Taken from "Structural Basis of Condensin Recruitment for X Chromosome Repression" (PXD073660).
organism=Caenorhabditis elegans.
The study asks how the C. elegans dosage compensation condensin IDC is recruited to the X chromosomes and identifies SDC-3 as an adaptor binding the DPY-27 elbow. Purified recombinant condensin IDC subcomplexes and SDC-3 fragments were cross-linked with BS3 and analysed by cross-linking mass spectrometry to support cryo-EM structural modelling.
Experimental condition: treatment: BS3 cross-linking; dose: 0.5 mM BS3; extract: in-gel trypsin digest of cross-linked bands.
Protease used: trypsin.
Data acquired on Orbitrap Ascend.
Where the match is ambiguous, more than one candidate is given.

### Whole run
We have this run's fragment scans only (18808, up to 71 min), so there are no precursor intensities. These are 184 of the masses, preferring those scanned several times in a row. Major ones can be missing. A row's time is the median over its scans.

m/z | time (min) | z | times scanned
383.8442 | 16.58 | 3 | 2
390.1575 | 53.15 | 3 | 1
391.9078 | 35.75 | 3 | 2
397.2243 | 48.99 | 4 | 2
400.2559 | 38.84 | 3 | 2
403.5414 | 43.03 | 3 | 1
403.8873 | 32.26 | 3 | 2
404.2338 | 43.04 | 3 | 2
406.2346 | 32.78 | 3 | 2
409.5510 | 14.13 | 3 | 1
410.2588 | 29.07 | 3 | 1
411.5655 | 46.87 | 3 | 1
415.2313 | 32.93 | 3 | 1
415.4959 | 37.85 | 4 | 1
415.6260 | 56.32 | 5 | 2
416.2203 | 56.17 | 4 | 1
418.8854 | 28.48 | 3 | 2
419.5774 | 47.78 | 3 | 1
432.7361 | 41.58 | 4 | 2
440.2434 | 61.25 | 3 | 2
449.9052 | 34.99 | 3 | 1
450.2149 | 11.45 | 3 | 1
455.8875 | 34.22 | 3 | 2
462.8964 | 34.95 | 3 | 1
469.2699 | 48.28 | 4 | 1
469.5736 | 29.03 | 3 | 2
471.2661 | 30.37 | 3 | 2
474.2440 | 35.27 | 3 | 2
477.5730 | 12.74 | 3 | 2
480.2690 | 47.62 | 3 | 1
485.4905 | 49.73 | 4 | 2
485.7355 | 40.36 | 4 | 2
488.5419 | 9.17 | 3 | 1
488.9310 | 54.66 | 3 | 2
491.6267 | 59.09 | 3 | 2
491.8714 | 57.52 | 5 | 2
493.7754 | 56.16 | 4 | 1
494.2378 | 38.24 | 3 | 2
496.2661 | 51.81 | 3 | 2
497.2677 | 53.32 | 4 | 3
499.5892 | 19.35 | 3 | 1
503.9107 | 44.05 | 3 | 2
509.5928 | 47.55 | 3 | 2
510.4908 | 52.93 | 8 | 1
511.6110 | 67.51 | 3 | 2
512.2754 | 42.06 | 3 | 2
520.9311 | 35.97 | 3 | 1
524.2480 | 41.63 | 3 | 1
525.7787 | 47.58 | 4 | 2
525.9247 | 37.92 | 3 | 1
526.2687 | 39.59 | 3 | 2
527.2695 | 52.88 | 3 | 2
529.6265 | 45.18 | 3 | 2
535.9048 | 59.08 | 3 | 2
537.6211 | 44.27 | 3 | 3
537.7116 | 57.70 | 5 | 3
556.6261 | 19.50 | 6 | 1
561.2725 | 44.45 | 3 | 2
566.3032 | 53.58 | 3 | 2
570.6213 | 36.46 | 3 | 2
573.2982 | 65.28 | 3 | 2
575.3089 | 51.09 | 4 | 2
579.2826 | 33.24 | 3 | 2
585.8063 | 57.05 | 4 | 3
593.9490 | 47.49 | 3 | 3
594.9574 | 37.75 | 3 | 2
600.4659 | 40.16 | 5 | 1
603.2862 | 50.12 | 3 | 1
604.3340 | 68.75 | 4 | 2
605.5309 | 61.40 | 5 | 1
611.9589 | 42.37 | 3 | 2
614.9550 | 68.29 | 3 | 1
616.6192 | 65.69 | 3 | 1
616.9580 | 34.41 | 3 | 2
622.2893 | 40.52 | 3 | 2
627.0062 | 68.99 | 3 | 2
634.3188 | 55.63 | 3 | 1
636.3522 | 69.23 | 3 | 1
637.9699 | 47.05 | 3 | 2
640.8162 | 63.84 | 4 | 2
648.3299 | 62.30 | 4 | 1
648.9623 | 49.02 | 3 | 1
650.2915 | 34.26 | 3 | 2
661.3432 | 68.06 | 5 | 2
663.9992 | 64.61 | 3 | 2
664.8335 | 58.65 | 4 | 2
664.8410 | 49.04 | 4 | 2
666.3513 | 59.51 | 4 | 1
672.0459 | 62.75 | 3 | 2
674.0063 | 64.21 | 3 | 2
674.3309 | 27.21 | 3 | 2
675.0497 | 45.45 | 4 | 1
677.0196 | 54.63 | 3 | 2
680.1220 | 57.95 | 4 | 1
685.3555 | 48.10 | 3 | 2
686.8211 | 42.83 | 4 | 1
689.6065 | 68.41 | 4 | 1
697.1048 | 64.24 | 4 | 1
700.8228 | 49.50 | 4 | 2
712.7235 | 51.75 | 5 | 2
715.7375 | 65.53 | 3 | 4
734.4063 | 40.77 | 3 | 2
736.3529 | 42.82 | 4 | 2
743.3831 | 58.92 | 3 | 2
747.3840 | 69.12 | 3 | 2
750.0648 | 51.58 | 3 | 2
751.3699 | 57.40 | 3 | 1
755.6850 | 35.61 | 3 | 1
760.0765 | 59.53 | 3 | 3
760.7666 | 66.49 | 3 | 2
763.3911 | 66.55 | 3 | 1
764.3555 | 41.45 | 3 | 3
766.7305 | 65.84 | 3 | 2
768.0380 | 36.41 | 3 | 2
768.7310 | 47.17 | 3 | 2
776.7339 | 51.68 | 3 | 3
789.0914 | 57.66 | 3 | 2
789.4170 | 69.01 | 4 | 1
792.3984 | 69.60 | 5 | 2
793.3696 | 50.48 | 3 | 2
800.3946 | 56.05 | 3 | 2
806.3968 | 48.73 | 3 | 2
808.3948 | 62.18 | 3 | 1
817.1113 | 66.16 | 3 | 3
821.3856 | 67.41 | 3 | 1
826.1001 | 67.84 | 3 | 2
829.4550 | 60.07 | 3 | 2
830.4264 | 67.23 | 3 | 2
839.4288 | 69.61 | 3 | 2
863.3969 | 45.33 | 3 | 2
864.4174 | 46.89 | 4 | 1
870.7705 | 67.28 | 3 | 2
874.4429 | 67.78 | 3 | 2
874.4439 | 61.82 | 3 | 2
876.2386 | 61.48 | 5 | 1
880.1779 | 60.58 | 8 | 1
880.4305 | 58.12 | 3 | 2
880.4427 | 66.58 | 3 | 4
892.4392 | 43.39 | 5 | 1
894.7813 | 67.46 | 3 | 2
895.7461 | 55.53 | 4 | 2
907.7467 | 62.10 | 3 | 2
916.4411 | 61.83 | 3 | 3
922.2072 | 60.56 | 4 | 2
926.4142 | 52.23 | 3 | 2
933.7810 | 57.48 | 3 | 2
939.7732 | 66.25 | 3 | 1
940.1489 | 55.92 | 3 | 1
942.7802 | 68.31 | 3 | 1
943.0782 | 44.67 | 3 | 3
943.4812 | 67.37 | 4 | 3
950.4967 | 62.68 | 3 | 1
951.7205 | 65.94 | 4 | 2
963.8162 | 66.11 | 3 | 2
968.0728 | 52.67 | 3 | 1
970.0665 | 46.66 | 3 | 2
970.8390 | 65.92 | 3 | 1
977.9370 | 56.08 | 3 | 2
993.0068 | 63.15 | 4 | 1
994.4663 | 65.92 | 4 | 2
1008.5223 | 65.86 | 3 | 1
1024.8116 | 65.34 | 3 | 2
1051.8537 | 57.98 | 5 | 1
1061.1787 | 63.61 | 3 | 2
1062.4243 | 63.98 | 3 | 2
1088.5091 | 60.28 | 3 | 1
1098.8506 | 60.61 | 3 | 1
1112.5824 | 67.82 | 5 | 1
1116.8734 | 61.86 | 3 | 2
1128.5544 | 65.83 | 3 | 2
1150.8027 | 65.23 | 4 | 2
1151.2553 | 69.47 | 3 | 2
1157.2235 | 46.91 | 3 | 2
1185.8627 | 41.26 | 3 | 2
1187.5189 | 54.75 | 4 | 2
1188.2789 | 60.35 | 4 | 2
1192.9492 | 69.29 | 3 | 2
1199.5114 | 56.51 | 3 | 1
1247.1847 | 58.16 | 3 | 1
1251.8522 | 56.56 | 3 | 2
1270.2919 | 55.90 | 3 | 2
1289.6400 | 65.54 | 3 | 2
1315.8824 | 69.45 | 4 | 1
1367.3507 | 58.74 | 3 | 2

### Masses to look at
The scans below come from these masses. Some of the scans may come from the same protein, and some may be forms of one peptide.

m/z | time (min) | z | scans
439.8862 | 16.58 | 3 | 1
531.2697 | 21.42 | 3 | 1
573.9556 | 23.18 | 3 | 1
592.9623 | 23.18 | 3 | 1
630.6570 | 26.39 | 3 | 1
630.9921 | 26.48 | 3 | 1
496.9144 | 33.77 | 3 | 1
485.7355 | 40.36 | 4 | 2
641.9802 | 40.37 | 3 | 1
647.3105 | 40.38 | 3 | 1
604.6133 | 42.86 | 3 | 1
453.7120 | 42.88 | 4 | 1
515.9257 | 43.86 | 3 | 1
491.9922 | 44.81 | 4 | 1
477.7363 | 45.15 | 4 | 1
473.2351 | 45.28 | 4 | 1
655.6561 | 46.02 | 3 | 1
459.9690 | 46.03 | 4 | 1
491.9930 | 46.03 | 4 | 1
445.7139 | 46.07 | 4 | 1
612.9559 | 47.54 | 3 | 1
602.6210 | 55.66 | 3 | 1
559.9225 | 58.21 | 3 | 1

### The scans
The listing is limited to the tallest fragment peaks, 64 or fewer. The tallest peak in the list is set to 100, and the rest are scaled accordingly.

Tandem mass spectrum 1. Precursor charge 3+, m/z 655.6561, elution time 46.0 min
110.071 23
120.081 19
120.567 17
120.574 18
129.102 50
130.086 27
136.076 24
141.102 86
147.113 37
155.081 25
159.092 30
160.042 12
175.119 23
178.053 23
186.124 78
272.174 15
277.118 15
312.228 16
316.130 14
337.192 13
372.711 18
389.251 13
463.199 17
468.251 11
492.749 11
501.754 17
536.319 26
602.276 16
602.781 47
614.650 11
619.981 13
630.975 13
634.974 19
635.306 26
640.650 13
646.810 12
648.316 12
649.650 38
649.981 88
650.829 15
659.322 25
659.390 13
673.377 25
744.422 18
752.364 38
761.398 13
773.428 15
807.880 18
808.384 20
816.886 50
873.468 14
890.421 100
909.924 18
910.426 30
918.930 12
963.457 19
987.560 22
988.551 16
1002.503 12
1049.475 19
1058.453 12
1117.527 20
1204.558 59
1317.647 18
Assignment: K[+57.0215]FEWLSDEEAHFNKK
Estimated confidence: 80%
Other possibilities: [+57.0215]-KFEWLSDEEAHFNKK (10%)
Localization is not certain.
Protein: Mitotic chromosome and X-chromosome-associated protein mix-1 (mix-1, Q09591)
Assignments (top candidate): 110.07: imm(H) | 120.08: imm(F) | 129.10: y(1)-H2O | 130.09: y(1)-NH3 | 147.11: y(1) | 159.09: imm(W) | 277.12: int FE | 316.13: int EW | 337.19: y(5)^2 | 372.71: y(6)^2 | 389.25: y(3) | 463.20: int FEW | 492.75: y(8)-H2O^2 | 501.75: y(8)^2 | 536.32: y(4) | 602.78: y(10)^2 | 648.32: b(4) | 649.65: precursor-H2O^3 | 649.98: precursor-NH3^3 | 659.32: y(11)^2 | 673.38: y(5) | 744.42: y(6) | 752.36: y(12)^2 | 761.40: b(5) | 807.88: y(13)-H2O^2 | 808.38: y(13)-H2O^2 13C | 816.89: y(13)^2 | 890.42: y(14)^2 | 909.92: b(14)^2 | 910.43: b(14)^2 13C | 963.46: b(7) | 1002.50: y(8) | 1117.53: y(9) | 1204.56: y(10) | 1317.65: y(11)

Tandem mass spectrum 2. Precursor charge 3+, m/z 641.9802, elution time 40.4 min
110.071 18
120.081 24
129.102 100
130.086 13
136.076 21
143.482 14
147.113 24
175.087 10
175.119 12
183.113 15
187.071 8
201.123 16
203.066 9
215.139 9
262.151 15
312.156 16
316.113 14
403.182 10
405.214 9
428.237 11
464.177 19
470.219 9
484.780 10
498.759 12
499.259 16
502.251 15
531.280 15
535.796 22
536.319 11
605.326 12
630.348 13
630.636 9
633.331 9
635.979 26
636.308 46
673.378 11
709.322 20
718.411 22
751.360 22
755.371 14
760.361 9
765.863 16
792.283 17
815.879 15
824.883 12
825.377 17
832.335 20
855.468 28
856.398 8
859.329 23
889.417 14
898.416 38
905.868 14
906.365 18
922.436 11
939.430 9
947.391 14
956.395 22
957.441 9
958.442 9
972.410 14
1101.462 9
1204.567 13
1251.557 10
Assignment: KFEW[+15.9949]LSDEEAHFNKK
Estimated confidence: 75%
Protein: Mitotic chromosome and X-chromosome-associated protein mix-1 (mix-1, Q09591), if the peptide is right
Assignments: 110.07: imm(H) | 120.08: imm(F) | 129.10: y(1)-H2O | 130.09: y(1)-NH3 | 147.11: y(1) | 405.21: b(3) | 536.32: y(4) | 635.98: precursor-H2O^3 | 636.31: precursor-NH3^3 | 673.38: y(5) | 751.36: y(12)-H2O^2 | 760.36: y(12)^2 | 815.88: y(13)-H2O^2 | 824.88: y(13)^2 | 825.38: b(13)^2 | 889.42: b(14)^2 | 898.42: y(14)^2 | 922.44: b(7) | 1204.57: y(10) | 1251.56: b(10)

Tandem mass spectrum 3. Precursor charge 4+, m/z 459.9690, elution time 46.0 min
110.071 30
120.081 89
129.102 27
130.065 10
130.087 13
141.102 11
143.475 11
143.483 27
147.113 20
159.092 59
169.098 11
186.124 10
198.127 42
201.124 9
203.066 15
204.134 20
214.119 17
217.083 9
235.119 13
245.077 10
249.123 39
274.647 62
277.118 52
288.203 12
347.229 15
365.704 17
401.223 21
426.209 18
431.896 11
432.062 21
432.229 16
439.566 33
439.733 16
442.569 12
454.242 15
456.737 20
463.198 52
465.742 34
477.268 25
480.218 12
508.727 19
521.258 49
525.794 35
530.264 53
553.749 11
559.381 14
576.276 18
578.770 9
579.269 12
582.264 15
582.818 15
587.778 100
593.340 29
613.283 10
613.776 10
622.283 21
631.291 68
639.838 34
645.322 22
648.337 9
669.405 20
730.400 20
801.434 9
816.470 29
Assignment: FEWLSDEEAHFNK[+57.0215]K
Estimated confidence: 70%
Protein: Mitotic chromosome and X-chromosome-associated protein mix-1 (mix-1, Q09591), if the peptide is right
Assignments: 110.07: imm(H) | 120.08: imm(F) | 129.10: y(1)-H2O | 130.09: y(1)-NH3 | 147.11: y(1) | 159.09: imm(W) | 201.12: int LS | 203.07: int SD | 217.08: int DE-CO | 245.08: int DE | 249.12: a(2) | 277.12: b(2) | 365.70: y(5)^2 | 401.22: y(6)^2 | 456.74: y(7)-H2O^2 | 463.20: b(3) | 465.74: y(7)^2 | 521.26: y(8)-H2O^2 | 530.26: y(8)^2 | 576.28: b(4) | 578.77: y(9)-H2O^2 | 579.27: y(9)-NH3^2 | 587.78: y(9)^2 | 593.34: y(4) | 622.28: y(10)-H2O^2 | 631.29: y(10)^2 | 730.40: y(5) | 801.43: y(6)

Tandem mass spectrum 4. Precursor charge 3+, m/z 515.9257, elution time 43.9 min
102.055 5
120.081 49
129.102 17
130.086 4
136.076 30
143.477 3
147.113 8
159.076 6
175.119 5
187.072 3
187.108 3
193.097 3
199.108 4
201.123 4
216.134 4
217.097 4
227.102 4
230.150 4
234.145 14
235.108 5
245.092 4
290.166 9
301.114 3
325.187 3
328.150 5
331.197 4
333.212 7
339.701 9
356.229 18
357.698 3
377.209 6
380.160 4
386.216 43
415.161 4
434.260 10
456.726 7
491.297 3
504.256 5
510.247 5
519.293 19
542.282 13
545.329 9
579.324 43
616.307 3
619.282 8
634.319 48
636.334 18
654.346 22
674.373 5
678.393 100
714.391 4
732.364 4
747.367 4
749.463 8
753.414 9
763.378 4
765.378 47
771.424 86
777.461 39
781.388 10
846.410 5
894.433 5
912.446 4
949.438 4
Assignment: no reliable match

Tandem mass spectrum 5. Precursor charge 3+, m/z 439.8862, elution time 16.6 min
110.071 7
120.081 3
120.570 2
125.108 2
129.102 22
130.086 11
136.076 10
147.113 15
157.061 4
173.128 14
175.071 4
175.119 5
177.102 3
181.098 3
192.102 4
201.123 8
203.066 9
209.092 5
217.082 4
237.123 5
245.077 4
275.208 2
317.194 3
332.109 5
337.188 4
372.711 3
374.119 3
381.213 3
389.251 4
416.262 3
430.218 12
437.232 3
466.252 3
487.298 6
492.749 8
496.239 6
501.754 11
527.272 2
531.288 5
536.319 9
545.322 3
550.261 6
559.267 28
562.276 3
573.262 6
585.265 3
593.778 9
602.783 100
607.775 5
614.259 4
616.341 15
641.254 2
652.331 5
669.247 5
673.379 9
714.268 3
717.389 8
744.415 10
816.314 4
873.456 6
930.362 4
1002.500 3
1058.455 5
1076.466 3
Assignment: LSDEEAHFNKK
Estimated confidence: 99%
Protein: Mitotic chromosome and X-chromosome-associated protein mix-1 (mix-1, Q09591)
Assignments: 110.07: imm(H) | 120.08: imm(F) | 129.10: y(1)-H2O | 130.09: y(1)-NH3 | 147.11: y(1) | 173.13: a(2) | 175.07: int SD-CO | 201.12: b(2) | 203.07: int SD | 217.08: int DE-CO | 245.08: int DE | 275.21: y(2) | 332.11: int SDE | 372.71: y(6)^2 | 374.12: int DEE | 389.25: y(3) | 437.23: y(7)^2 | 492.75: y(8)-H2O^2 | 501.75: y(8)^2 | 527.27: int HFNK | 536.32: y(4) | 550.26: y(9)-H2O^2 | 559.27: y(9)^2 | 593.78: y(10)-H2O^2 | 602.78: y(10)^2 | 673.38: y(5) | 744.42: y(6) | 873.46: y(7) | 1002.50: y(8)

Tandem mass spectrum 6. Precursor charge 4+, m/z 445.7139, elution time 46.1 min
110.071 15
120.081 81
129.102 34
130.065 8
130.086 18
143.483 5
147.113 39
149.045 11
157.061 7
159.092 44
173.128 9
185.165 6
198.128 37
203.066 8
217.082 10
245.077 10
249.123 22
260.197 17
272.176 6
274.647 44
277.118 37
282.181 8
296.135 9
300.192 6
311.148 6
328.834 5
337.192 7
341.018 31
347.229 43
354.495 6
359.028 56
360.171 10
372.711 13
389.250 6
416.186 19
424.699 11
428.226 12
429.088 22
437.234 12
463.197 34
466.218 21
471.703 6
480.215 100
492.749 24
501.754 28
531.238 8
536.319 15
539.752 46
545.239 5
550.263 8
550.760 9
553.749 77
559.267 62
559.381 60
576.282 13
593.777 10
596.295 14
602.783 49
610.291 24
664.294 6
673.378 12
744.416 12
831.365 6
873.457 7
Against scan 5, the neutral mass is about 462.19 Da heavier. Recurring here: scan 5's y(5), y(6), y(6)^2, y(7), y(7)^2, y(8)^2, y(9)^2 and y(10)^2.
Assignment: FEWLSDEEAHFNKK
Estimated confidence: 99%
Protein: Mitotic chromosome and X-chromosome-associated protein mix-1 (mix-1, Q09591)
Assignments: 110.07: imm(H) | 120.08: imm(F) | 129.10: y(1)-H2O | 130.09: y(1)-NH3 | 147.11: y(1) | 159.09: imm(W) | 203.07: int SD | 217.08: int DE-CO | 245.08: int DE | 249.12: a(2) | 277.12: b(2) | 337.19: y(5)^2 | 372.71: y(6)^2 | 389.25: y(3) | 428.23: y(7)-H2O^2 | 437.23: y(7)^2 | 463.20: b(3) | 492.75: y(8)-H2O^2 | 501.75: y(8)^2 | 536.32: y(4) | 550.26: y(9)-H2O^2 | 550.76: y(9)-H2O^2 13C | 559.27: y(9)^2 | 576.28: b(4) | 593.78: y(10)-H2O^2 | 602.78: y(10)^2 | 673.38: y(5) | 744.42: y(6) | 873.46: y(7)

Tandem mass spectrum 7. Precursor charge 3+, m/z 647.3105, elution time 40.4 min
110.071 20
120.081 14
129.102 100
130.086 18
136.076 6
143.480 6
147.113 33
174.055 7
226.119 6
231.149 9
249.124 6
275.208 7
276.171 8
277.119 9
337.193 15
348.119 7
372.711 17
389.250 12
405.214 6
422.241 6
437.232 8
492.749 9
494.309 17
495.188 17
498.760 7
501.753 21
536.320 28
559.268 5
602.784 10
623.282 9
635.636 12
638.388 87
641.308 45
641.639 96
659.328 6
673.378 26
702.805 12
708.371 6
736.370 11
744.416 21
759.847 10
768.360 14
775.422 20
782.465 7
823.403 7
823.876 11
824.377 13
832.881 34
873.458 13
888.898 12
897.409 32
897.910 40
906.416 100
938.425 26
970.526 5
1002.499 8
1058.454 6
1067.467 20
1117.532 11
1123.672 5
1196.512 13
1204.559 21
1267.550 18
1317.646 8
Compared with scan 6, this peptide measures about 160.08 Da heavier. Recurring here: that scan's y(5)^2, y(6), y(6)^2, y(7), y(7)^2, y(8)^2, y(9)^2 and y(10)^2. Shifted by that mass: scan 6's b(3) to 623.28 (b(4) here), b(4) to 736.37 (b(5) here).
Assignment: KFEW[+31.9898]LSDEEAHFNKK
Estimated confidence: 90%
Protein: Mitotic chromosome and X-chromosome-associated protein mix-1 (mix-1, Q09591)
Assignments: 110.07: imm(H) | 120.08: imm(F) | 129.10: y(1)-H2O | 130.09: y(1)-NH3 | 147.11: y(1) | 249.12: int FE-CO | 275.21: y(2) | 276.17: b(2) | 277.12: int FE | 337.19: y(5)^2 | 348.12: int EW[+31.9898] | 372.71: y(6)^2 | 389.25: y(3) | 405.21: b(3) | 437.23: y(7)^2 | 492.75: y(8)-H2O^2 | 495.19: int FEW[+31.9898] | 501.75: y(8)^2 | 536.32: y(4) | 559.27: y(9)^2 | 602.78: y(10)^2 | 623.28: b(4) | 641.31: precursor-H2O^3 | 641.64: precursor-NH3^3 | 659.33: y(11)^2 | 673.38: y(5) | 702.81: b(11)^2 | 708.37: a(5) | 736.37: b(5) | 744.42: y(6) | 759.85: y(12)-NH3^2 | 768.36: y(12)^2 | 823.40: b(6) | 823.88: y(13)-H2O^2 | 824.38: y(13)-H2O^2 13C | 832.88: y(13)^2 | 873.46: y(7) | 888.90: b(14)-NH3^2 | 897.41: b(14)^2 | 897.91: y(14)-NH3^2 | 906.42: y(14)^2 | 938.43: b(7) | 1002.50: y(8) | 1067.47: b(8) | 1117.53: y(9) | 1196.51: b(9) | 1204.56: y(10) | 1267.55: b(10) | 1317.65: y(11)

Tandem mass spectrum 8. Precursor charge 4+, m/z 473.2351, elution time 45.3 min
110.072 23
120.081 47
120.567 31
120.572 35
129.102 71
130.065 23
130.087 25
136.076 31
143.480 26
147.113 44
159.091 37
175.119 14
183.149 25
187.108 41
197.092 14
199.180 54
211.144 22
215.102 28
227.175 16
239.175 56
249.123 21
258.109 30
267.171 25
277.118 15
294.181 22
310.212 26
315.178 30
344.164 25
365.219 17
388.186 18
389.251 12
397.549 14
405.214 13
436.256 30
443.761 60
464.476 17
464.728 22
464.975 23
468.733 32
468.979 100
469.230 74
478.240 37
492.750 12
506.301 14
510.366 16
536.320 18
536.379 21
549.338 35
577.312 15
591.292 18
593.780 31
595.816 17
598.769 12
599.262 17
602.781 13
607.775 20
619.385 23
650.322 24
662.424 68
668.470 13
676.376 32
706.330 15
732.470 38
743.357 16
Assignment: KFEWLSDE[-18.0106]EAHFNKK
Estimated confidence: 40%
Other possibilities: KFEWLSDEE[-18.0106]AHFNKK (40%); KFEWLS[-18.0106]DEEAHFNKK (5%); KFEWLSD[-18.0106]EEAHFNKK (5%)
Localization is not certain.
Protein: Mitotic chromosome and X-chromosome-associated protein mix-1 (mix-1, Q09591)
Assignments (top candidate): 110.07: imm(H) | 120.08: imm(F) | 129.10: y(1)-H2O | 130.09: y(1)-NH3 | 147.11: y(1) | 159.09: imm(W) | 388.19: b(3)-NH3 | 389.25: y(3) | 405.21: b(3) | 468.73: precursor-H2O^4 | 468.98: precursor-NH3^4 | 469.23: precursor-NH3^4 13C | 492.75: y(8)^2 | 536.32: y(4) | 591.29: b(4) | 593.78: y(10)^2 | 650.32: y(11)^2 | 743.36: y(12)^2

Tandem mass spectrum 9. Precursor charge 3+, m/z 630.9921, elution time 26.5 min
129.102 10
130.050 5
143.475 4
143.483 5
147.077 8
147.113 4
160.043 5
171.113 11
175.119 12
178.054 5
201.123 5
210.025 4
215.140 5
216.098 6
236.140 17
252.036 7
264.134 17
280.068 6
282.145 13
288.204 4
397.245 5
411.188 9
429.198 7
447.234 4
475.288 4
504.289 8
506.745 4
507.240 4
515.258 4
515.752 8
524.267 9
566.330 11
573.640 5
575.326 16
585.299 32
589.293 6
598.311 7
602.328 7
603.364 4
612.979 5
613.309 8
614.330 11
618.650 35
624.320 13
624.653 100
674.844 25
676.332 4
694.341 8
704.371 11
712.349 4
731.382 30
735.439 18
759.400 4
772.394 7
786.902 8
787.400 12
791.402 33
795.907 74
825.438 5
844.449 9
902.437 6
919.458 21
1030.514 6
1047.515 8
Assignment: EK[+43.0058]ELTSLQQSEASNRK
Estimated confidence: 65%
Other possibilities: [+43.0058]-EKELTSLQQSEASNRK (20%)
Localization is not certain.
Protein: Mitotic chromosome and X-chromosome-associated protein mix-1 (mix-1, Q09591)
Assignments (top candidate): 129.10: y(1)-H2O | 147.11: y(1) | 201.12: int SL | 215.14: int LT | 216.10: int QS | 504.29: y(4) | 515.26: y(9)-H2O^2 | 515.75: y(9)-NH3^2 | 524.27: y(9)^2 | 575.33: y(5) | 585.30: b(10)-H2O^2 | 624.32: y(11)^2 | 674.84: y(12)^2 | 694.34: b(12)^2 | 704.37: y(6) | 731.38: y(13)^2 | 786.90: y(14)-H2O^2 | 787.40: y(14)-NH3^2 | 791.40: y(7) | 795.91: y(14)^2 | 844.45: b(7) | 902.44: y(8)-NH3 | 919.46: y(8) | 1047.52: y(9)

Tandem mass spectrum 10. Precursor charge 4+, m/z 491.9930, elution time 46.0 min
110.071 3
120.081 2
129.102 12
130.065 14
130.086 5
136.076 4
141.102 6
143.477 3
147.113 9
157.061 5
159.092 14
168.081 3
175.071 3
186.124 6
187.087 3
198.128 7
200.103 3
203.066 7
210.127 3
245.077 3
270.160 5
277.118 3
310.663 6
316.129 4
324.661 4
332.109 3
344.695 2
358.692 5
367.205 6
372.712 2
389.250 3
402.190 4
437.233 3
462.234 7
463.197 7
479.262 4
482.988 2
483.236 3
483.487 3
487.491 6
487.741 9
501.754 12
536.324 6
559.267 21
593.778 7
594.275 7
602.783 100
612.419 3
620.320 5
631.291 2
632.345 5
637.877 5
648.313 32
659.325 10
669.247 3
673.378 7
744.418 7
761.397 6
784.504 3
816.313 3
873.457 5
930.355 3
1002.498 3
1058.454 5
Relative to scan 7, this peptide measures about 25.03 Da heavier. The peaks in common include that scan's y(6)^2, y(7), y(7)^2, y(8), y(8)^2, y(9)^2, y(10)^2 and y(11)^2. Shifted by that mass: scan 7's b(4) to 648.31, b(5) to 761.40.
Assignment: [+57.0215]-KFEWLSDEEAHFNKK
Estimated confidence: 55%
Other possibilities: K[+57.0215]FEWLSDEEAHFNKK (30%)
Localization is not certain.
Protein: Mitotic chromosome and X-chromosome-associated protein mix-1 (mix-1, Q09591)
Assignments (top candidate): 110.07: imm(H) | 120.08: imm(F) | 129.10: y(1)-H2O | 130.09: y(1)-NH3 | 147.11: y(1) | 159.09: imm(W) | 175.07: int SD-CO | 186.12: b(1) | 203.07: int SD | 245.08: int DE | 277.12: int FE | 316.13: int EW | 324.66: b(4)^2 | 332.11: int SDE | 372.71: y(6)^2 | 389.25: y(3) | 402.19: y(10)^3 | 437.23: y(7)^2 | 462.23: b(3) | 463.20: int FEW | 487.49: precursor-H2O^4 | 487.74: precursor-NH3^4 | 501.75: y(8)^2 | 536.32: y(4) | 559.27: y(9)^2 | 593.78: y(10)-H2O^2 | 594.28: y(10)-NH3^2 | 602.78: y(10)^2 | 620.32: a(4) | 631.29: b(4)-NH3 | 648.31: b(4) | 659.33: y(11)^2 | 673.38: y(5) | 744.42: y(6) | 761.40: b(5) | 873.46: y(7) | 1002.50: y(8)

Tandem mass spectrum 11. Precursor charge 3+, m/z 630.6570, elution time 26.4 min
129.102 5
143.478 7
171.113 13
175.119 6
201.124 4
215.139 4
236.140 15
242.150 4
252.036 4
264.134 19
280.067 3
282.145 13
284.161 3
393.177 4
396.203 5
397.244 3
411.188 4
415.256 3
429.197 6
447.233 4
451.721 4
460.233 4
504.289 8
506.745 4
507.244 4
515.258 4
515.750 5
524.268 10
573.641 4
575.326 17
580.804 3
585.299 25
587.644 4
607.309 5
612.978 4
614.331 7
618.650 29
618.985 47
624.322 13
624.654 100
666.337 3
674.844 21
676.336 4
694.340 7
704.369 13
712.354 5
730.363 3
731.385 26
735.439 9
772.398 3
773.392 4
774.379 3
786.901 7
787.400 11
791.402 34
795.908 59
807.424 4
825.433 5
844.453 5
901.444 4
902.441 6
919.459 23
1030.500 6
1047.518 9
Assignment: [+42.0106]-EKELTSLQQSEASNRK
Estimated confidence: 80%
Other possibilities: EK[+42.0106]ELTSLQQSEASNRK (10%)
Localization is not certain.
Protein: Mitotic chromosome and X-chromosome-associated protein mix-1 (mix-1, Q09591)
Assignments (top candidate): 129.10: y(1)-H2O | 201.12: int SL | 215.14: int LT | 242.15: int LQ | 282.15: b(2)-H2O | 396.20: y(7)^2 | 411.19: b(3)-H2O | 415.26: int LTSL | 429.20: b(3) | 451.72: y(8)-NH3^2 | 460.23: y(8)^2 | 504.29: y(4) | 515.26: y(9)-H2O^2 | 515.75: y(9)-NH3^2 | 524.27: y(9)^2 | 573.64: y(15)^3 | 575.33: y(5) | 580.80: y(10)^2 | 624.32: y(11)^2 | 624.65: precursor-H2O^3 | 666.34: y(12)-NH3^2 | 674.84: y(12)^2 | 704.37: y(6) | 712.35: b(6)-H2O | 730.36: b(6) | 731.39: y(13)^2 | 773.39: y(7)-H2O | 774.38: y(7)-NH3 | 786.90: y(14)-H2O^2 | 787.40: y(14)-NH3^2 | 791.40: y(7) | 795.91: y(14)^2 | 825.43: b(7)-H2O | 901.44: y(8)-H2O | 902.44: y(8)-NH3 | 919.46: y(8) | 1030.50: y(9)-NH3 | 1047.52: y(9)

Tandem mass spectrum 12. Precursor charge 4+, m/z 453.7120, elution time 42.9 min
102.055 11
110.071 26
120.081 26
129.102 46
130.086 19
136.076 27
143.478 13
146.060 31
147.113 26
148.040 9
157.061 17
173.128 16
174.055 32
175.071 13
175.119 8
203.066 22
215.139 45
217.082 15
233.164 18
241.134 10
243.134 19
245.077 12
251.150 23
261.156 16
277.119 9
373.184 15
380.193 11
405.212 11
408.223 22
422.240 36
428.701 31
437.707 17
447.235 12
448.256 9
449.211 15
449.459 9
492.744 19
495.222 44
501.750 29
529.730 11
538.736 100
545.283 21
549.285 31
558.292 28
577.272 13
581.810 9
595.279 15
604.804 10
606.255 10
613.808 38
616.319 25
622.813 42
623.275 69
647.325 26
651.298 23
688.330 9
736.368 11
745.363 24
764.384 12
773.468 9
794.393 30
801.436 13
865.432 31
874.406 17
Against scan 7, the neutral mass is about 128.09 Da lighter. Recurring here: that scan's b(3), b(4), b(5) and y(1). Shifted by that mass: that scan's y(3) to 261.16 (y(2) here), y(4) to 408.22 (y(3) here), y(5) to 545.28 (y(4) here), y(6) to 616.32 (y(5) here), y(7) to 745.36 (y(6) here).
Assignment: KFEW[+31.9898]LSDEEAHFNK
Estimated confidence: 90%
Protein: Mitotic chromosome and X-chromosome-associated protein mix-1 (mix-1, Q09591)
Assignments: 102.06: imm(E) | 110.07: imm(H) | 120.08: imm(F) | 129.10: y(1)-H2O | 130.09: y(1)-NH3 | 147.11: y(1) | 175.07: int SD-CO | 203.07: int SD | 217.08: int DE-CO | 245.08: int DE | 261.16: y(2) | 277.12: int FE | 373.18: y(6)^2 | 405.21: b(3) | 408.22: y(3) | 428.70: y(7)-H2O^2 | 437.71: y(7)^2 | 449.21: precursor-H2O^4 | 449.46: precursor-NH3^4 | 495.22: y(8)^2 | 529.73: y(9)-H2O^2 | 538.74: y(9)^2 | 545.28: y(4) | 595.28: y(10)^2 | 606.26: b(4)-NH3 | 616.32: y(5) | 623.28: b(4) | 736.37: b(5) | 745.36: y(6) | 874.41: y(7)

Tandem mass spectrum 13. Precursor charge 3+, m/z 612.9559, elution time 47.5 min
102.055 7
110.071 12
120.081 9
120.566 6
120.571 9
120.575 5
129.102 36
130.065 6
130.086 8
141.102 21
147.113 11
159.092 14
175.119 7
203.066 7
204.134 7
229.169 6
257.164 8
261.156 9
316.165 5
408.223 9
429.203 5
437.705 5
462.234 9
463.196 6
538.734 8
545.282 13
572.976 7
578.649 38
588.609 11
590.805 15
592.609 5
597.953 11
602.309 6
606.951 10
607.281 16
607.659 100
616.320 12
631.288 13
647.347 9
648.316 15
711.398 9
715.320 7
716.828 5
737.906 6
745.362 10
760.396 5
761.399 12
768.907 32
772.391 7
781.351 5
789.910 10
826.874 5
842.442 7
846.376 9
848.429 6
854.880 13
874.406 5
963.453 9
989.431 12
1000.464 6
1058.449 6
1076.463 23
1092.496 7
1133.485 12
Compared with scan 12, the neutral mass is about 25.03 Da heavier. Shared peaks include that scan's y(2), y(3), y(4), y(5), y(6), y(7), y(7)^2 and y(9)^2. Moved by the same mass: that scan's b(4) to 648.32, b(5) to 761.40.
Assignment: KFE[+57.0215]WLSDEEAHFNK
Estimated confidence: 70%
Protein: Mitotic chromosome and X-chromosome-associated protein mix-1 (mix-1, Q09591), if the peptide is right
Assignments: 102.06: imm(E) | 110.07: imm(H) | 120.08: imm(F) | 129.10: y(1)-H2O | 130.09: y(1)-NH3 | 147.11: y(1) | 159.09: imm(W) | 261.16: y(2) | 408.22: y(3) | 437.71: y(7)^2 | 462.23: b(3) | 538.73: y(9)^2 | 545.28: y(4) | 606.95: precursor-H2O^3 | 607.28: precursor-NH3^3 | 616.32: y(5) | 631.29: b(4)-NH3 | 648.32: b(4) | 715.32: b(11)^2 | 745.36: y(6) | 761.40: b(5) | 781.35: y(12)^2 | 846.38: y(13)-NH3^2 | 848.43: b(6) | 854.88: y(13)^2 | 874.41: y(7) | 963.45: b(7) | 989.43: y(8) | 1058.45: y(9)-H2O | 1076.46: y(9) | 1092.50: b(8)

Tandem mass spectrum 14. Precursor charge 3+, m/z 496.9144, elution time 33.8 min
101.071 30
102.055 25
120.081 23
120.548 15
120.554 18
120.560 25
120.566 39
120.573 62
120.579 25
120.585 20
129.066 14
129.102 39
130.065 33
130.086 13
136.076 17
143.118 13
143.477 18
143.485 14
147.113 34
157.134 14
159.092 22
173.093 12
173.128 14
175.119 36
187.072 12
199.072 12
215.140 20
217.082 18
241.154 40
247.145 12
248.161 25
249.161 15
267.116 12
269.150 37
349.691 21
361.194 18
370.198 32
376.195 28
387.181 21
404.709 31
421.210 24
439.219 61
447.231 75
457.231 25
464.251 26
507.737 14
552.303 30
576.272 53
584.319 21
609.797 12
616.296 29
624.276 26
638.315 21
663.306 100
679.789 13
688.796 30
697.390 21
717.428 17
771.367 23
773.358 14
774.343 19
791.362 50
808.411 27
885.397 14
Assignment: [+26.0157]-ELTSLQQSEASNR
Estimated confidence: 85%
Protein: Mitotic chromosome and X-chromosome-associated protein mix-1 (mix-1, Q09591)
Assignments: 101.07: imm(Q) | 102.06: imm(E) | 175.12: y(1) | 241.15: a(2) | 269.15: b(2) | 370.20: b(3) | 376.20: y(3) | 387.18: y(7)-H2O^2 | 439.22: b(4)-H2O | 447.23: y(4) | 457.23: b(4) | 552.30: b(5)-H2O | 576.27: y(5) | 663.31: y(6) | 773.36: y(7)-H2O | 774.34: y(7)-NH3 | 791.36: y(7) | 808.41: b(7)-H2O

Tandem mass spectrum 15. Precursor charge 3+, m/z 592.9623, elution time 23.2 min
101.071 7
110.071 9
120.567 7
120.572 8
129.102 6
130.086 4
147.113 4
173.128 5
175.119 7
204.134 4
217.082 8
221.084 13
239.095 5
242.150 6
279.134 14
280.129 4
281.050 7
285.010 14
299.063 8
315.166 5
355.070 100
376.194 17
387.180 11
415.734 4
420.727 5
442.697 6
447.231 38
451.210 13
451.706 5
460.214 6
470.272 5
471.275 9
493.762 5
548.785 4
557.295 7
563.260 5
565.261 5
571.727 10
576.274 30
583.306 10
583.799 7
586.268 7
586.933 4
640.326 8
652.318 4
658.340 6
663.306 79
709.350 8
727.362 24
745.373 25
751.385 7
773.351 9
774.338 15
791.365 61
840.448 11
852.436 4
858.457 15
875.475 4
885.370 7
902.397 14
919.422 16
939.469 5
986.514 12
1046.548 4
Assignment: EK[+57.0215]ELTSLQQSEASNR
Estimated confidence: 45%
Other possibilities: E[+57.0215]KELTSLQQSEASNR (15%); [+57.0215]-EKELTSLQQSEASNR (10%)
Localization is not certain.
Protein: Mitotic chromosome and X-chromosome-associated protein mix-1 (mix-1, Q09591), if the peptide is right
Assignments (top candidate): 101.07: imm(Q) | 175.12: y(1) | 217.08: int SE | 242.15: int LQ | 280.13: y(5)-NH3^2 | 315.17: b(2) | 376.19: y(3) | 387.18: y(7)-H2O^2 | 420.73: b(7)-H2O^2 | 447.23: y(4) | 451.21: y(8)-H2O^2 | 451.71: y(8)-NH3^2 | 460.21: y(8)^2 | 493.76: b(8)^2 | 548.79: b(9)-H2O^2 | 557.30: b(4) | 576.27: y(5) | 640.33: b(5)-H2O | 658.34: b(5) | 663.31: y(6) | 727.36: b(6)-H2O | 745.37: b(6) | 773.35: y(7)-H2O | 774.34: y(7)-NH3 | 791.37: y(7) | 840.45: b(7)-H2O | 858.46: b(7) | 902.40: y(8)-NH3 | 919.42: y(8) | 986.51: b(8)

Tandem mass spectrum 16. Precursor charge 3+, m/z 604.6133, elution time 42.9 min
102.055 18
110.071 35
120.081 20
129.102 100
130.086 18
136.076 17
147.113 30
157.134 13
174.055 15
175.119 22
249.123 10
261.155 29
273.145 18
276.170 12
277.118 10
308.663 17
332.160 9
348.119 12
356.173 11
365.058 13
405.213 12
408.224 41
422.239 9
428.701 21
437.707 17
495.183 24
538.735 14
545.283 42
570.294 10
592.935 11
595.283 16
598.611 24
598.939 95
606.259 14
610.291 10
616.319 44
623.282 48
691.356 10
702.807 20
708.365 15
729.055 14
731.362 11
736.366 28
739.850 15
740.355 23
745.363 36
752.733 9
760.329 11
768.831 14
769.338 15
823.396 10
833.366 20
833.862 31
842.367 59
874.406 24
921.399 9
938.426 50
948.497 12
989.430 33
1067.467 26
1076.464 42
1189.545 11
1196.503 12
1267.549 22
The same neutral mass as scan 12, at another charge and at about the same time. Recurring here: that scan's y(3), y(4), y(5), y(6), y(7), y(7)^2, y(9)^2 and y(10)^2.
Assignment: KFEW[+31.9898]LSDEEAHFNK
Estimated confidence: 90%
Protein: Mitotic chromosome and X-chromosome-associated protein mix-1 (mix-1, Q09591)
Assignments: 102.06: imm(E) | 110.07: imm(H) | 120.08: imm(F) | 129.10: y(1)-H2O | 130.09: y(1)-NH3 | 147.11: y(1) | 249.12: int FE-CO | 261.16: y(2) | 273.15: y(4)^2 | 276.17: b(2) | 277.12: int FE | 308.66: y(5)^2 | 332.16: int W[+31.9898]L | 348.12: int EW[+31.9898] | 356.17: int AHF | 405.21: b(3) | 408.22: y(3) | 428.70: y(7)-H2O^2 | 437.71: y(7)^2 | 538.74: y(9)^2 | 545.28: y(4) | 595.28: y(10)^2 | 598.61: precursor-H2O^3 | 598.94: precursor-NH3^3 | 606.26: b(4)-NH3 | 616.32: y(5) | 623.28: b(4) | 702.81: b(11)^2 | 736.37: b(5) | 745.36: y(6) | 768.83: y(12)^2 | 769.34: y(12)^2 13C | 823.40: b(6) | 833.37: b(13)^2 | 833.86: b(13)^2 13C | 842.37: y(13)^2 | 874.41: y(7) | 921.40: b(7)-NH3 | 938.43: b(7) | 989.43: y(8) | 1067.47: b(8) | 1076.46: y(9) | 1189.55: y(10) | 1196.50: b(9) | 1267.55: b(10)

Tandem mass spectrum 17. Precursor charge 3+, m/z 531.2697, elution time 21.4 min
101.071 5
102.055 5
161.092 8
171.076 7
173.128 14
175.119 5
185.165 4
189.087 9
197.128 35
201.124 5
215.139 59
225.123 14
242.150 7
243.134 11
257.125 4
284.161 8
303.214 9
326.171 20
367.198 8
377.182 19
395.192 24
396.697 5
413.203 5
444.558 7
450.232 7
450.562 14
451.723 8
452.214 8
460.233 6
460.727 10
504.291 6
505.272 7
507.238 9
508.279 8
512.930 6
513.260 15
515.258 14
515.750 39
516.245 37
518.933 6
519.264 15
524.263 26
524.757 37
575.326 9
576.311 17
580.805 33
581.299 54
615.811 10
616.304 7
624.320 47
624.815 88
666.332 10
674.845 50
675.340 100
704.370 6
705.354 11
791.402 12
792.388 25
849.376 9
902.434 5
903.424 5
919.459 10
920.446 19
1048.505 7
Assignment: ELTSLQQSEASN[+0.9840]RK
Estimated confidence: 90%
Protein: Mitotic chromosome and X-chromosome-associated protein mix-1 (mix-1, Q09591)
Assignments: 101.07: imm(Q) | 102.06: a(1) | 161.09: int TS-CO | 171.08: int TS-H2O | 173.13: int SL-CO | 189.09: int TS | 201.12: int SL | 215.14: a(2) | 225.12: b(2)-H2O | 242.15: int LQ | 243.13: b(2) | 257.13: int QQ | 303.21: y(2) | 326.17: b(3)-H2O | 396.70: y(7)^2 | 413.20: b(4)-H2O | 450.56: y(12)^3 | 451.72: y(8)-H2O^2 | 452.21: y(8)-NH3^2 | 460.73: y(8)^2 | 505.27: y(4) | 515.75: y(9)-H2O^2 | 516.25: y(9)-NH3^2 | 524.76: y(9)^2 | 576.31: y(5) | 581.30: y(10)^2 | 615.81: y(11)-H2O^2 | 616.30: y(11)-NH3^2 | 624.82: y(11)^2 | 666.33: y(12)-H2O^2 | 675.34: y(12)^2 | 705.35: y(6) | 792.39: y(7) | 902.43: y(8)-H2O | 903.42: y(8)-NH3 | 920.45: y(8) | 1048.51: y(9)

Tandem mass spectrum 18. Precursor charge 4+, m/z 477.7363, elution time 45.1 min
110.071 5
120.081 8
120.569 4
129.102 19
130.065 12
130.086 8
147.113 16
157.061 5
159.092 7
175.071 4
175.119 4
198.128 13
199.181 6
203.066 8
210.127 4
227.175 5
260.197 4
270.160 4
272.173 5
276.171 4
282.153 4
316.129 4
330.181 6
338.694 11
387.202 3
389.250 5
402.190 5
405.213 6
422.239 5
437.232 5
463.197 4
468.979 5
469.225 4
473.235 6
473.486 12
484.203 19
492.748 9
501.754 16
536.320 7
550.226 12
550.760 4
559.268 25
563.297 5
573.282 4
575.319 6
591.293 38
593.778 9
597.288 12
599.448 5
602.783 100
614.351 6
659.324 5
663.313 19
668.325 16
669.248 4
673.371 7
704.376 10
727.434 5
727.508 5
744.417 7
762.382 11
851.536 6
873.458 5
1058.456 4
Against scan 7, the neutral mass is about 31.99 Da lighter. The peaks in common include that scan's y(4), y(6), y(7), y(7)^2, y(8)^2, y(9)^2, y(10)^2 and y(11)^2. Moved by the same mass: scan 7's b(4) to 591.29, b(5) to 704.38.
Assignment: KFEWLSDEEAHFNKK
Estimated confidence: 99%
Protein: Mitotic chromosome and X-chromosome-associated protein mix-1 (mix-1, Q09591)
Assignments: 110.07: imm(H) | 120.08: imm(F) | 129.10: y(1)-H2O | 130.09: y(1)-NH3 | 147.11: y(1) | 159.09: imm(W) | 175.07: int SD-CO | 203.07: int SD | 276.17: b(2) | 316.13: int EW | 387.20: b(3)-H2O | 389.25: y(3) | 402.19: y(10)^3 | 405.21: b(3) | 437.23: y(7)^2 | 463.20: int FEW | 473.24: precursor-H2O^4 | 473.49: precursor-NH3^4 | 492.75: y(8)-H2O^2 | 501.75: y(8)^2 | 536.32: y(4) | 550.76: y(9)-NH3^2 | 559.27: y(9)^2 | 563.30: a(4) | 573.28: b(4)-H2O | 591.29: b(4) | 593.78: y(10)-H2O^2 | 602.78: y(10)^2 | 659.32: y(11)^2 | 704.38: b(5) | 744.42: y(6) | 873.46: y(7)

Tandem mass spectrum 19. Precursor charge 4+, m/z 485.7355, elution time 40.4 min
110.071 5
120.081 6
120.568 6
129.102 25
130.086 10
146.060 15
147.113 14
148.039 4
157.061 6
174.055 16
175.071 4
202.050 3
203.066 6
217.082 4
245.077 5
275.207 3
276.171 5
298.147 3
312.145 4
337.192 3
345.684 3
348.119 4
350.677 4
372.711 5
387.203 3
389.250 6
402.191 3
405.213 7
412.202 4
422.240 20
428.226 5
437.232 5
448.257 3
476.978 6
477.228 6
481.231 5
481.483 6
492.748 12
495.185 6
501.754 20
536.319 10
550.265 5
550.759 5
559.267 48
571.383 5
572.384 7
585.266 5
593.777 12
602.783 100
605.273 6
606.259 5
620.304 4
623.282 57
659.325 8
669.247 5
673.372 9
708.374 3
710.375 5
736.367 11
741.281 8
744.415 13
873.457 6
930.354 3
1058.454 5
Same neutral mass as scan 7, in a different charge state and at about the same time. Shared peaks include scan 7's y(6), y(6)^2, y(7), y(7)^2, y(8)^2, y(9)^2, y(10)^2 and y(11)^2.
Assignment: KFEW[+31.9898]LSDEEAHFNKK
Estimated confidence: 90%
Protein: Mitotic chromosome and X-chromosome-associated protein mix-1 (mix-1, Q09591)
Assignments: 110.07: imm(H) | 120.08: imm(F) | 129.10: y(1)-H2O | 130.09: y(1)-NH3 | 147.11: y(1) | 175.07: int SD-CO | 203.07: int SD | 217.08: int DE-CO | 245.08: int DE | 275.21: y(2) | 276.17: b(2) | 312.15: b(4)^2 | 337.19: y(5)^2 | 348.12: int EW[+31.9898] | 372.71: y(6)^2 | 387.20: b(3)-H2O | 389.25: y(3) | 402.19: y(10)^3 | 405.21: b(3) | 412.20: b(6)^2 | 428.23: y(7)-H2O^2 | 437.23: y(7)^2 | 481.23: precursor-H2O^4 | 481.48: precursor-NH3^4 | 492.75: y(8)-H2O^2 | 495.19: int FEW[+31.9898] | 501.75: y(8)^2 | 536.32: y(4) | 550.27: y(9)-H2O^2 | 550.76: y(9)-NH3^2 | 559.27: y(9)^2 | 593.78: y(10)-H2O^2 | 602.78: y(10)^2 | 605.27: b(4)-H2O | 606.26: b(4)-NH3 | 623.28: b(4) | 659.33: y(11)^2 | 673.37: y(5) | 708.37: a(5) | 736.37: b(5) | 744.42: y(6) | 873.46: y(7)

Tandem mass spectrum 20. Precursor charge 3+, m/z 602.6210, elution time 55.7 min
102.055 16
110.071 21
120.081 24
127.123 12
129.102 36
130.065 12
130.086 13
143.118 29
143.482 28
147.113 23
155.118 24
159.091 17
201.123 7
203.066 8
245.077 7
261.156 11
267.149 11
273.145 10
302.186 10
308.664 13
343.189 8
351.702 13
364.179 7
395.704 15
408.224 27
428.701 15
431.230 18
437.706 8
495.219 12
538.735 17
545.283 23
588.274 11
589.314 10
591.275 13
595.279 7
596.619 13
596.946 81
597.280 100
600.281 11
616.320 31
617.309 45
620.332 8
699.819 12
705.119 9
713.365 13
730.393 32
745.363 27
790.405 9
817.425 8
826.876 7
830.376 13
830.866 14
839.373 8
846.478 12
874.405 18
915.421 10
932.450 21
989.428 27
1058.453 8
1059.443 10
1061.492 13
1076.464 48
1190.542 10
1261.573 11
Compared with scan 16, the neutral mass is about 5.98 Da lighter. Recurring here: scan 16's y(5)^2, y(6), y(7), y(7)^2, y(8), y(9), y(9)^2 and y(10)^2. Shifted by that mass: scan 16's b(4) to 617.31, b(5) to 730.39, b(6) to 817.43, b(7) to 932.45, b(8) to 1061.49.
Assignment: [+26.0157]-KFEWLSDEEAHFNK
Estimated confidence: 85%
Protein: Mitotic chromosome and X-chromosome-associated protein mix-1 (mix-1, Q09591)
Assignments: 102.06: imm(E) | 110.07: imm(H) | 120.08: imm(F) | 127.12: a(1) | 129.10: y(1)-H2O | 130.09: y(1)-NH3 | 147.11: y(1) | 155.12: b(1) | 159.09: imm(W) | 201.12: int LS | 203.07: int SD | 245.08: int DE | 261.16: y(2) | 273.15: y(4)^2 | 302.19: b(2) | 308.66: y(5)^2 | 364.18: y(6)-H2O^2 | 408.22: y(3) | 428.70: y(7)-H2O^2 | 431.23: b(3) | 437.71: y(7)^2 | 495.22: y(8)^2 | 538.74: y(9)^2 | 545.28: y(4) | 589.31: a(4) | 595.28: y(10)^2 | 596.62: precursor-H2O^3 | 596.95: precursor-NH3^3 | 597.28: precursor-NH3^3 13C | 600.28: b(4)-NH3 | 616.32: y(5) | 617.31: b(4) | 699.82: b(11)^2 | 713.37: b(5)-NH3 | 730.39: b(5) | 745.36: y(6) | 817.43: b(6) | 830.38: b(13)^2 | 874.41: y(7) | 915.42: b(7)-NH3 | 932.45: b(7) | 989.43: y(8) | 1058.45: y(9)-H2O | 1059.44: y(9)-NH3 | 1061.49: b(8) | 1076.46: y(9) | 1190.54: b(9) | 1261.57: b(10)

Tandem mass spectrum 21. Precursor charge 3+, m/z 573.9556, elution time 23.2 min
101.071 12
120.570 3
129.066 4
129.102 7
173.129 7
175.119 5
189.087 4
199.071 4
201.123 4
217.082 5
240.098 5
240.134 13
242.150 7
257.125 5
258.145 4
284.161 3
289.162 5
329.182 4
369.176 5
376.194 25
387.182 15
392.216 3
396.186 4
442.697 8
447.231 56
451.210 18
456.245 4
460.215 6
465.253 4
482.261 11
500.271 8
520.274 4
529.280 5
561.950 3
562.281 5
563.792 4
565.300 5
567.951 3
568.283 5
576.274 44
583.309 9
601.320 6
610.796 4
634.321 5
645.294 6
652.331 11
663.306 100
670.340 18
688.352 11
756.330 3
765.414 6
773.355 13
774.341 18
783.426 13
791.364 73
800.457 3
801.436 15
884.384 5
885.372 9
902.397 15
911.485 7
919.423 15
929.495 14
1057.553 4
Relative to scan 14, this peptide measures about 231.12 Da heavier. The peaks in common include that scan's y(1), y(3), y(4), y(5), y(6) and y(7). Shifted by that mass: scan 14's b(2) to 500.27 (b(4) here), b(3) to 601.32 (b(5) here), b(4) to 688.35 (b(6) here).
Assignment: EKELTSLQQSEASNR
Estimated confidence: 99%
Protein: Mitotic chromosome and X-chromosome-associated protein mix-1 (mix-1, Q09591)
Assignments: 101.07: imm(Q) | 120.57: b(2)-H2O^2 | 173.13: int SL-CO | 175.12: y(1) | 189.09: int TS | 199.07: int SE-H2O | 201.12: int SL | 217.08: int SE | 240.13: b(2)-H2O | 242.15: int LQ | 257.13: int QQ | 258.15: b(2) | 289.16: y(2) | 329.18: int SLQ | 369.18: b(3)-H2O | 376.19: y(3) | 392.22: b(7)-H2O^2 | 396.19: y(7)^2 | 447.23: y(4) | 451.21: y(8)-H2O^2 | 456.25: b(8)-H2O^2 | 460.22: y(8)^2 | 465.25: b(8)^2 | 482.26: b(4)-H2O | 500.27: b(4) | 520.27: b(9)-H2O^2 | 529.28: b(9)^2 | 563.79: b(10)-H2O^2 | 567.95: precursor-H2O^3 | 568.28: precursor-NH3^3 | 576.27: y(5) | 583.31: b(5)-H2O | 601.32: b(5) | 610.80: y(11)^2 | 645.29: y(6)-H2O | 663.31: y(6) | 670.34: b(6)-H2O | 688.35: b(6) | 773.36: y(7)-H2O | 774.34: y(7)-NH3 | 783.43: b(7)-H2O | 791.36: y(7) | 801.44: b(7) | 902.40: y(8)-NH3 | 911.49: b(8)-H2O | 919.42: y(8) | 929.50: b(8) | 1057.55: b(9)

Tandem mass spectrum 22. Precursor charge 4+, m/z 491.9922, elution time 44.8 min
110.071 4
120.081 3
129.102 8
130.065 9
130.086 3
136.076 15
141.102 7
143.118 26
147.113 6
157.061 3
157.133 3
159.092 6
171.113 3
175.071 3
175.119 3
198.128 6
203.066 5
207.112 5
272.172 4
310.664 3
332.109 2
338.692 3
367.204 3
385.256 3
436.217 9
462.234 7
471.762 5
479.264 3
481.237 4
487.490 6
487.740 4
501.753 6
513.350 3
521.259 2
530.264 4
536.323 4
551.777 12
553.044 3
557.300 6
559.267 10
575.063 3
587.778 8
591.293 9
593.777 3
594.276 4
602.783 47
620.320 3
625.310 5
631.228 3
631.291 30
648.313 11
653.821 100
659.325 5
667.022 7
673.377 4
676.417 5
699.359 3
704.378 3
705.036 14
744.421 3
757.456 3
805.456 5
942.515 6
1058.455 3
Assignment: [+57.0215]-KFEWLSDEEAHFNKK
Estimated confidence: 45%
Other possibilities: K[+57.0215]FEWLSDEEAHFNKK (15%); KFE[+57.0215]WLSDEEAHFNKK (10%)
Localization is not certain.
Protein: Mitotic chromosome and X-chromosome-associated protein mix-1 (mix-1, Q09591), if the peptide is right
Assignments (top candidate): 110.07: imm(H) | 120.08: imm(F) | 129.10: y(1)-H2O | 130.09: y(1)-NH3 | 147.11: y(1) | 159.09: imm(W) | 332.11: int SDE | 462.23: b(3) | 487.49: precursor-H2O^4 | 487.74: precursor-NH3^4 | 501.75: y(8)^2 | 536.32: y(4) | 559.27: y(9)^2 | 593.78: y(10)-H2O^2 | 594.28: y(10)-H2O^2 13C | 602.78: y(10)^2 | 620.32: a(4) | 631.29: b(4)-NH3 | 648.31: b(4) | 659.33: y(11)^2 | 673.38: y(5) | 744.42: y(6)

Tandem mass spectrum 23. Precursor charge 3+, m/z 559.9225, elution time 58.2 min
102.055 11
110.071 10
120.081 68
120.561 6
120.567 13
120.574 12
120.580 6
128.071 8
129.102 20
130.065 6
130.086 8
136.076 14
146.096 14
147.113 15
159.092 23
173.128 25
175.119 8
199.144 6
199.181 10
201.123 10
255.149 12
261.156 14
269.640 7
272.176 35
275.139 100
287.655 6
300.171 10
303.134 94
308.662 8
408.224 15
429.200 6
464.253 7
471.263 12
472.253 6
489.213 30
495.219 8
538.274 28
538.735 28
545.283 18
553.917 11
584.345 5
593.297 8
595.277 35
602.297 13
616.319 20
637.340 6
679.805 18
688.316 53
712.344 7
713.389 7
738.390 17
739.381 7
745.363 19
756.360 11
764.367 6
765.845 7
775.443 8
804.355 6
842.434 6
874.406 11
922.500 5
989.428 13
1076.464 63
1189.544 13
Against scan 20, the neutral mass is about 128.10 Da lighter. The peaks in common include that scan's y(5)^2, y(6), y(7), y(8), y(8)^2, y(9), y(9)^2 and y(10)^2. Moved by the same mass: scan 20's b(3) to 303.13 (b(2) here), b(4) to 489.21 (b(3) here), b(5) to 602.30 (b(4) here), b(7) to 804.36 (b(6) here).
Assignment: [+26.0157]-FEWLSDEEAHFNK
Estimated confidence: 60%
Protein: Mitotic chromosome and X-chromosome-associated protein mix-1 (mix-1, Q09591), if the peptide is right
Assignments: 102.06: imm(E) | 110.07: imm(H) | 120.08: imm(F) | 129.10: y(1)-H2O | 130.09: y(1)-NH3 | 146.10: a(1) | 147.11: y(1) | 159.09: imm(W) | 173.13: int LS-CO | 201.12: int LS | 261.16: y(2) | 272.18: int WL-CO | 275.14: a(2) | 300.17: int WL | 303.13: b(2) | 308.66: y(5)^2 | 408.22: y(3) | 489.21: b(3) | 495.22: y(8)^2 | 538.74: y(9)^2 | 545.28: y(4) | 553.92: precursor-H2O^3 | 595.28: y(10)^2 | 602.30: b(4) | 616.32: y(5) | 679.81: y(11)-NH3^2 | 688.32: y(11)^2 | 745.36: y(6) | 804.36: b(6) | 874.41: y(7) | 989.43: y(8) | 1076.46: y(9) | 1189.54: y(10)

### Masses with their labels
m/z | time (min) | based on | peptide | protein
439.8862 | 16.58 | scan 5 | LSDEEAHFNKK | mix-1
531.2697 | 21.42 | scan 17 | ELTSLQQSEASN[+0.9840]RK | mix-1
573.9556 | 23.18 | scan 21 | EKELTSLQQSEASNR | mix-1
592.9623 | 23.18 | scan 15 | EK[+57.0215]ELTSLQQSEASNR (only a guess) | mix-1, if the peptide is right
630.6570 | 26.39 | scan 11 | [+42.0106]-EKELTSLQQSEASNRK (site uncertain) | mix-1
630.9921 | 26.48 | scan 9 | EK[+43.0058]ELTSLQQSEASNRK (site uncertain) | mix-1
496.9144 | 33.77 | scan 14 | [+26.0157]-ELTSLQQSEASNR | mix-1
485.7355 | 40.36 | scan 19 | KFEW[+31.9898]LSDEEAHFNKK | mix-1
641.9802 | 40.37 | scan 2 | KFEW[+15.9949]LSDEEAHFNKK (uncertain) | mix-1, if the peptide is right
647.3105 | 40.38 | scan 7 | KFEW[+31.9898]LSDEEAHFNKK | mix-1
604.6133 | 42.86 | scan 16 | KFEW[+31.9898]LSDEEAHFNK | mix-1
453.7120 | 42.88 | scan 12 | KFEW[+31.9898]LSDEEAHFNK | mix-1
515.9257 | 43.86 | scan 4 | no label | -
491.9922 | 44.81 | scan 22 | [+57.0215]-KFEWLSDEEAHFNKK (only a guess) | mix-1, if the peptide is right
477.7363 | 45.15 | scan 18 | KFEWLSDEEAHFNKK | mix-1
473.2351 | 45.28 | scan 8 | KFEWLSDE[-18.0106]EAHFNKK (site uncertain) | mix-1
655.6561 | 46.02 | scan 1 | K[+57.0215]FEWLSDEEAHFNKK (site uncertain) | mix-1
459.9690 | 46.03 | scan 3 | FEWLSDEEAHFNK[+57.0215]K (uncertain) | mix-1, if the peptide is right
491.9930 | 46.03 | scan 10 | [+57.0215]-KFEWLSDEEAHFNKK (site uncertain) | mix-1
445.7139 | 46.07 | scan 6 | FEWLSDEEAHFNKK | mix-1
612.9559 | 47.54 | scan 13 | KFE[+57.0215]WLSDEEAHFNK (uncertain) | mix-1, if the peptide is right
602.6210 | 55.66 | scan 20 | [+26.0157]-KFEWLSDEEAHFNK | mix-1
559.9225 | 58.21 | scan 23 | [+26.0157]-FEWLSDEEAHFNK (uncertain) | mix-1, if the peptide is right

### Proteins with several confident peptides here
- Scans 1, 5, 6, 7, 8, 9, 10, 11, 12, 14, 16, 17, 18, 19, 20 and 21: 8 peptides of Mitotic chromosome and X-chromosome-associated protein mix-1 (mix-1, Q09591). These scans cover residues 929-944 and 952-966 of its 1244 residues. Scans 2, 3, 13, 15, 22 and 23 may belong here too.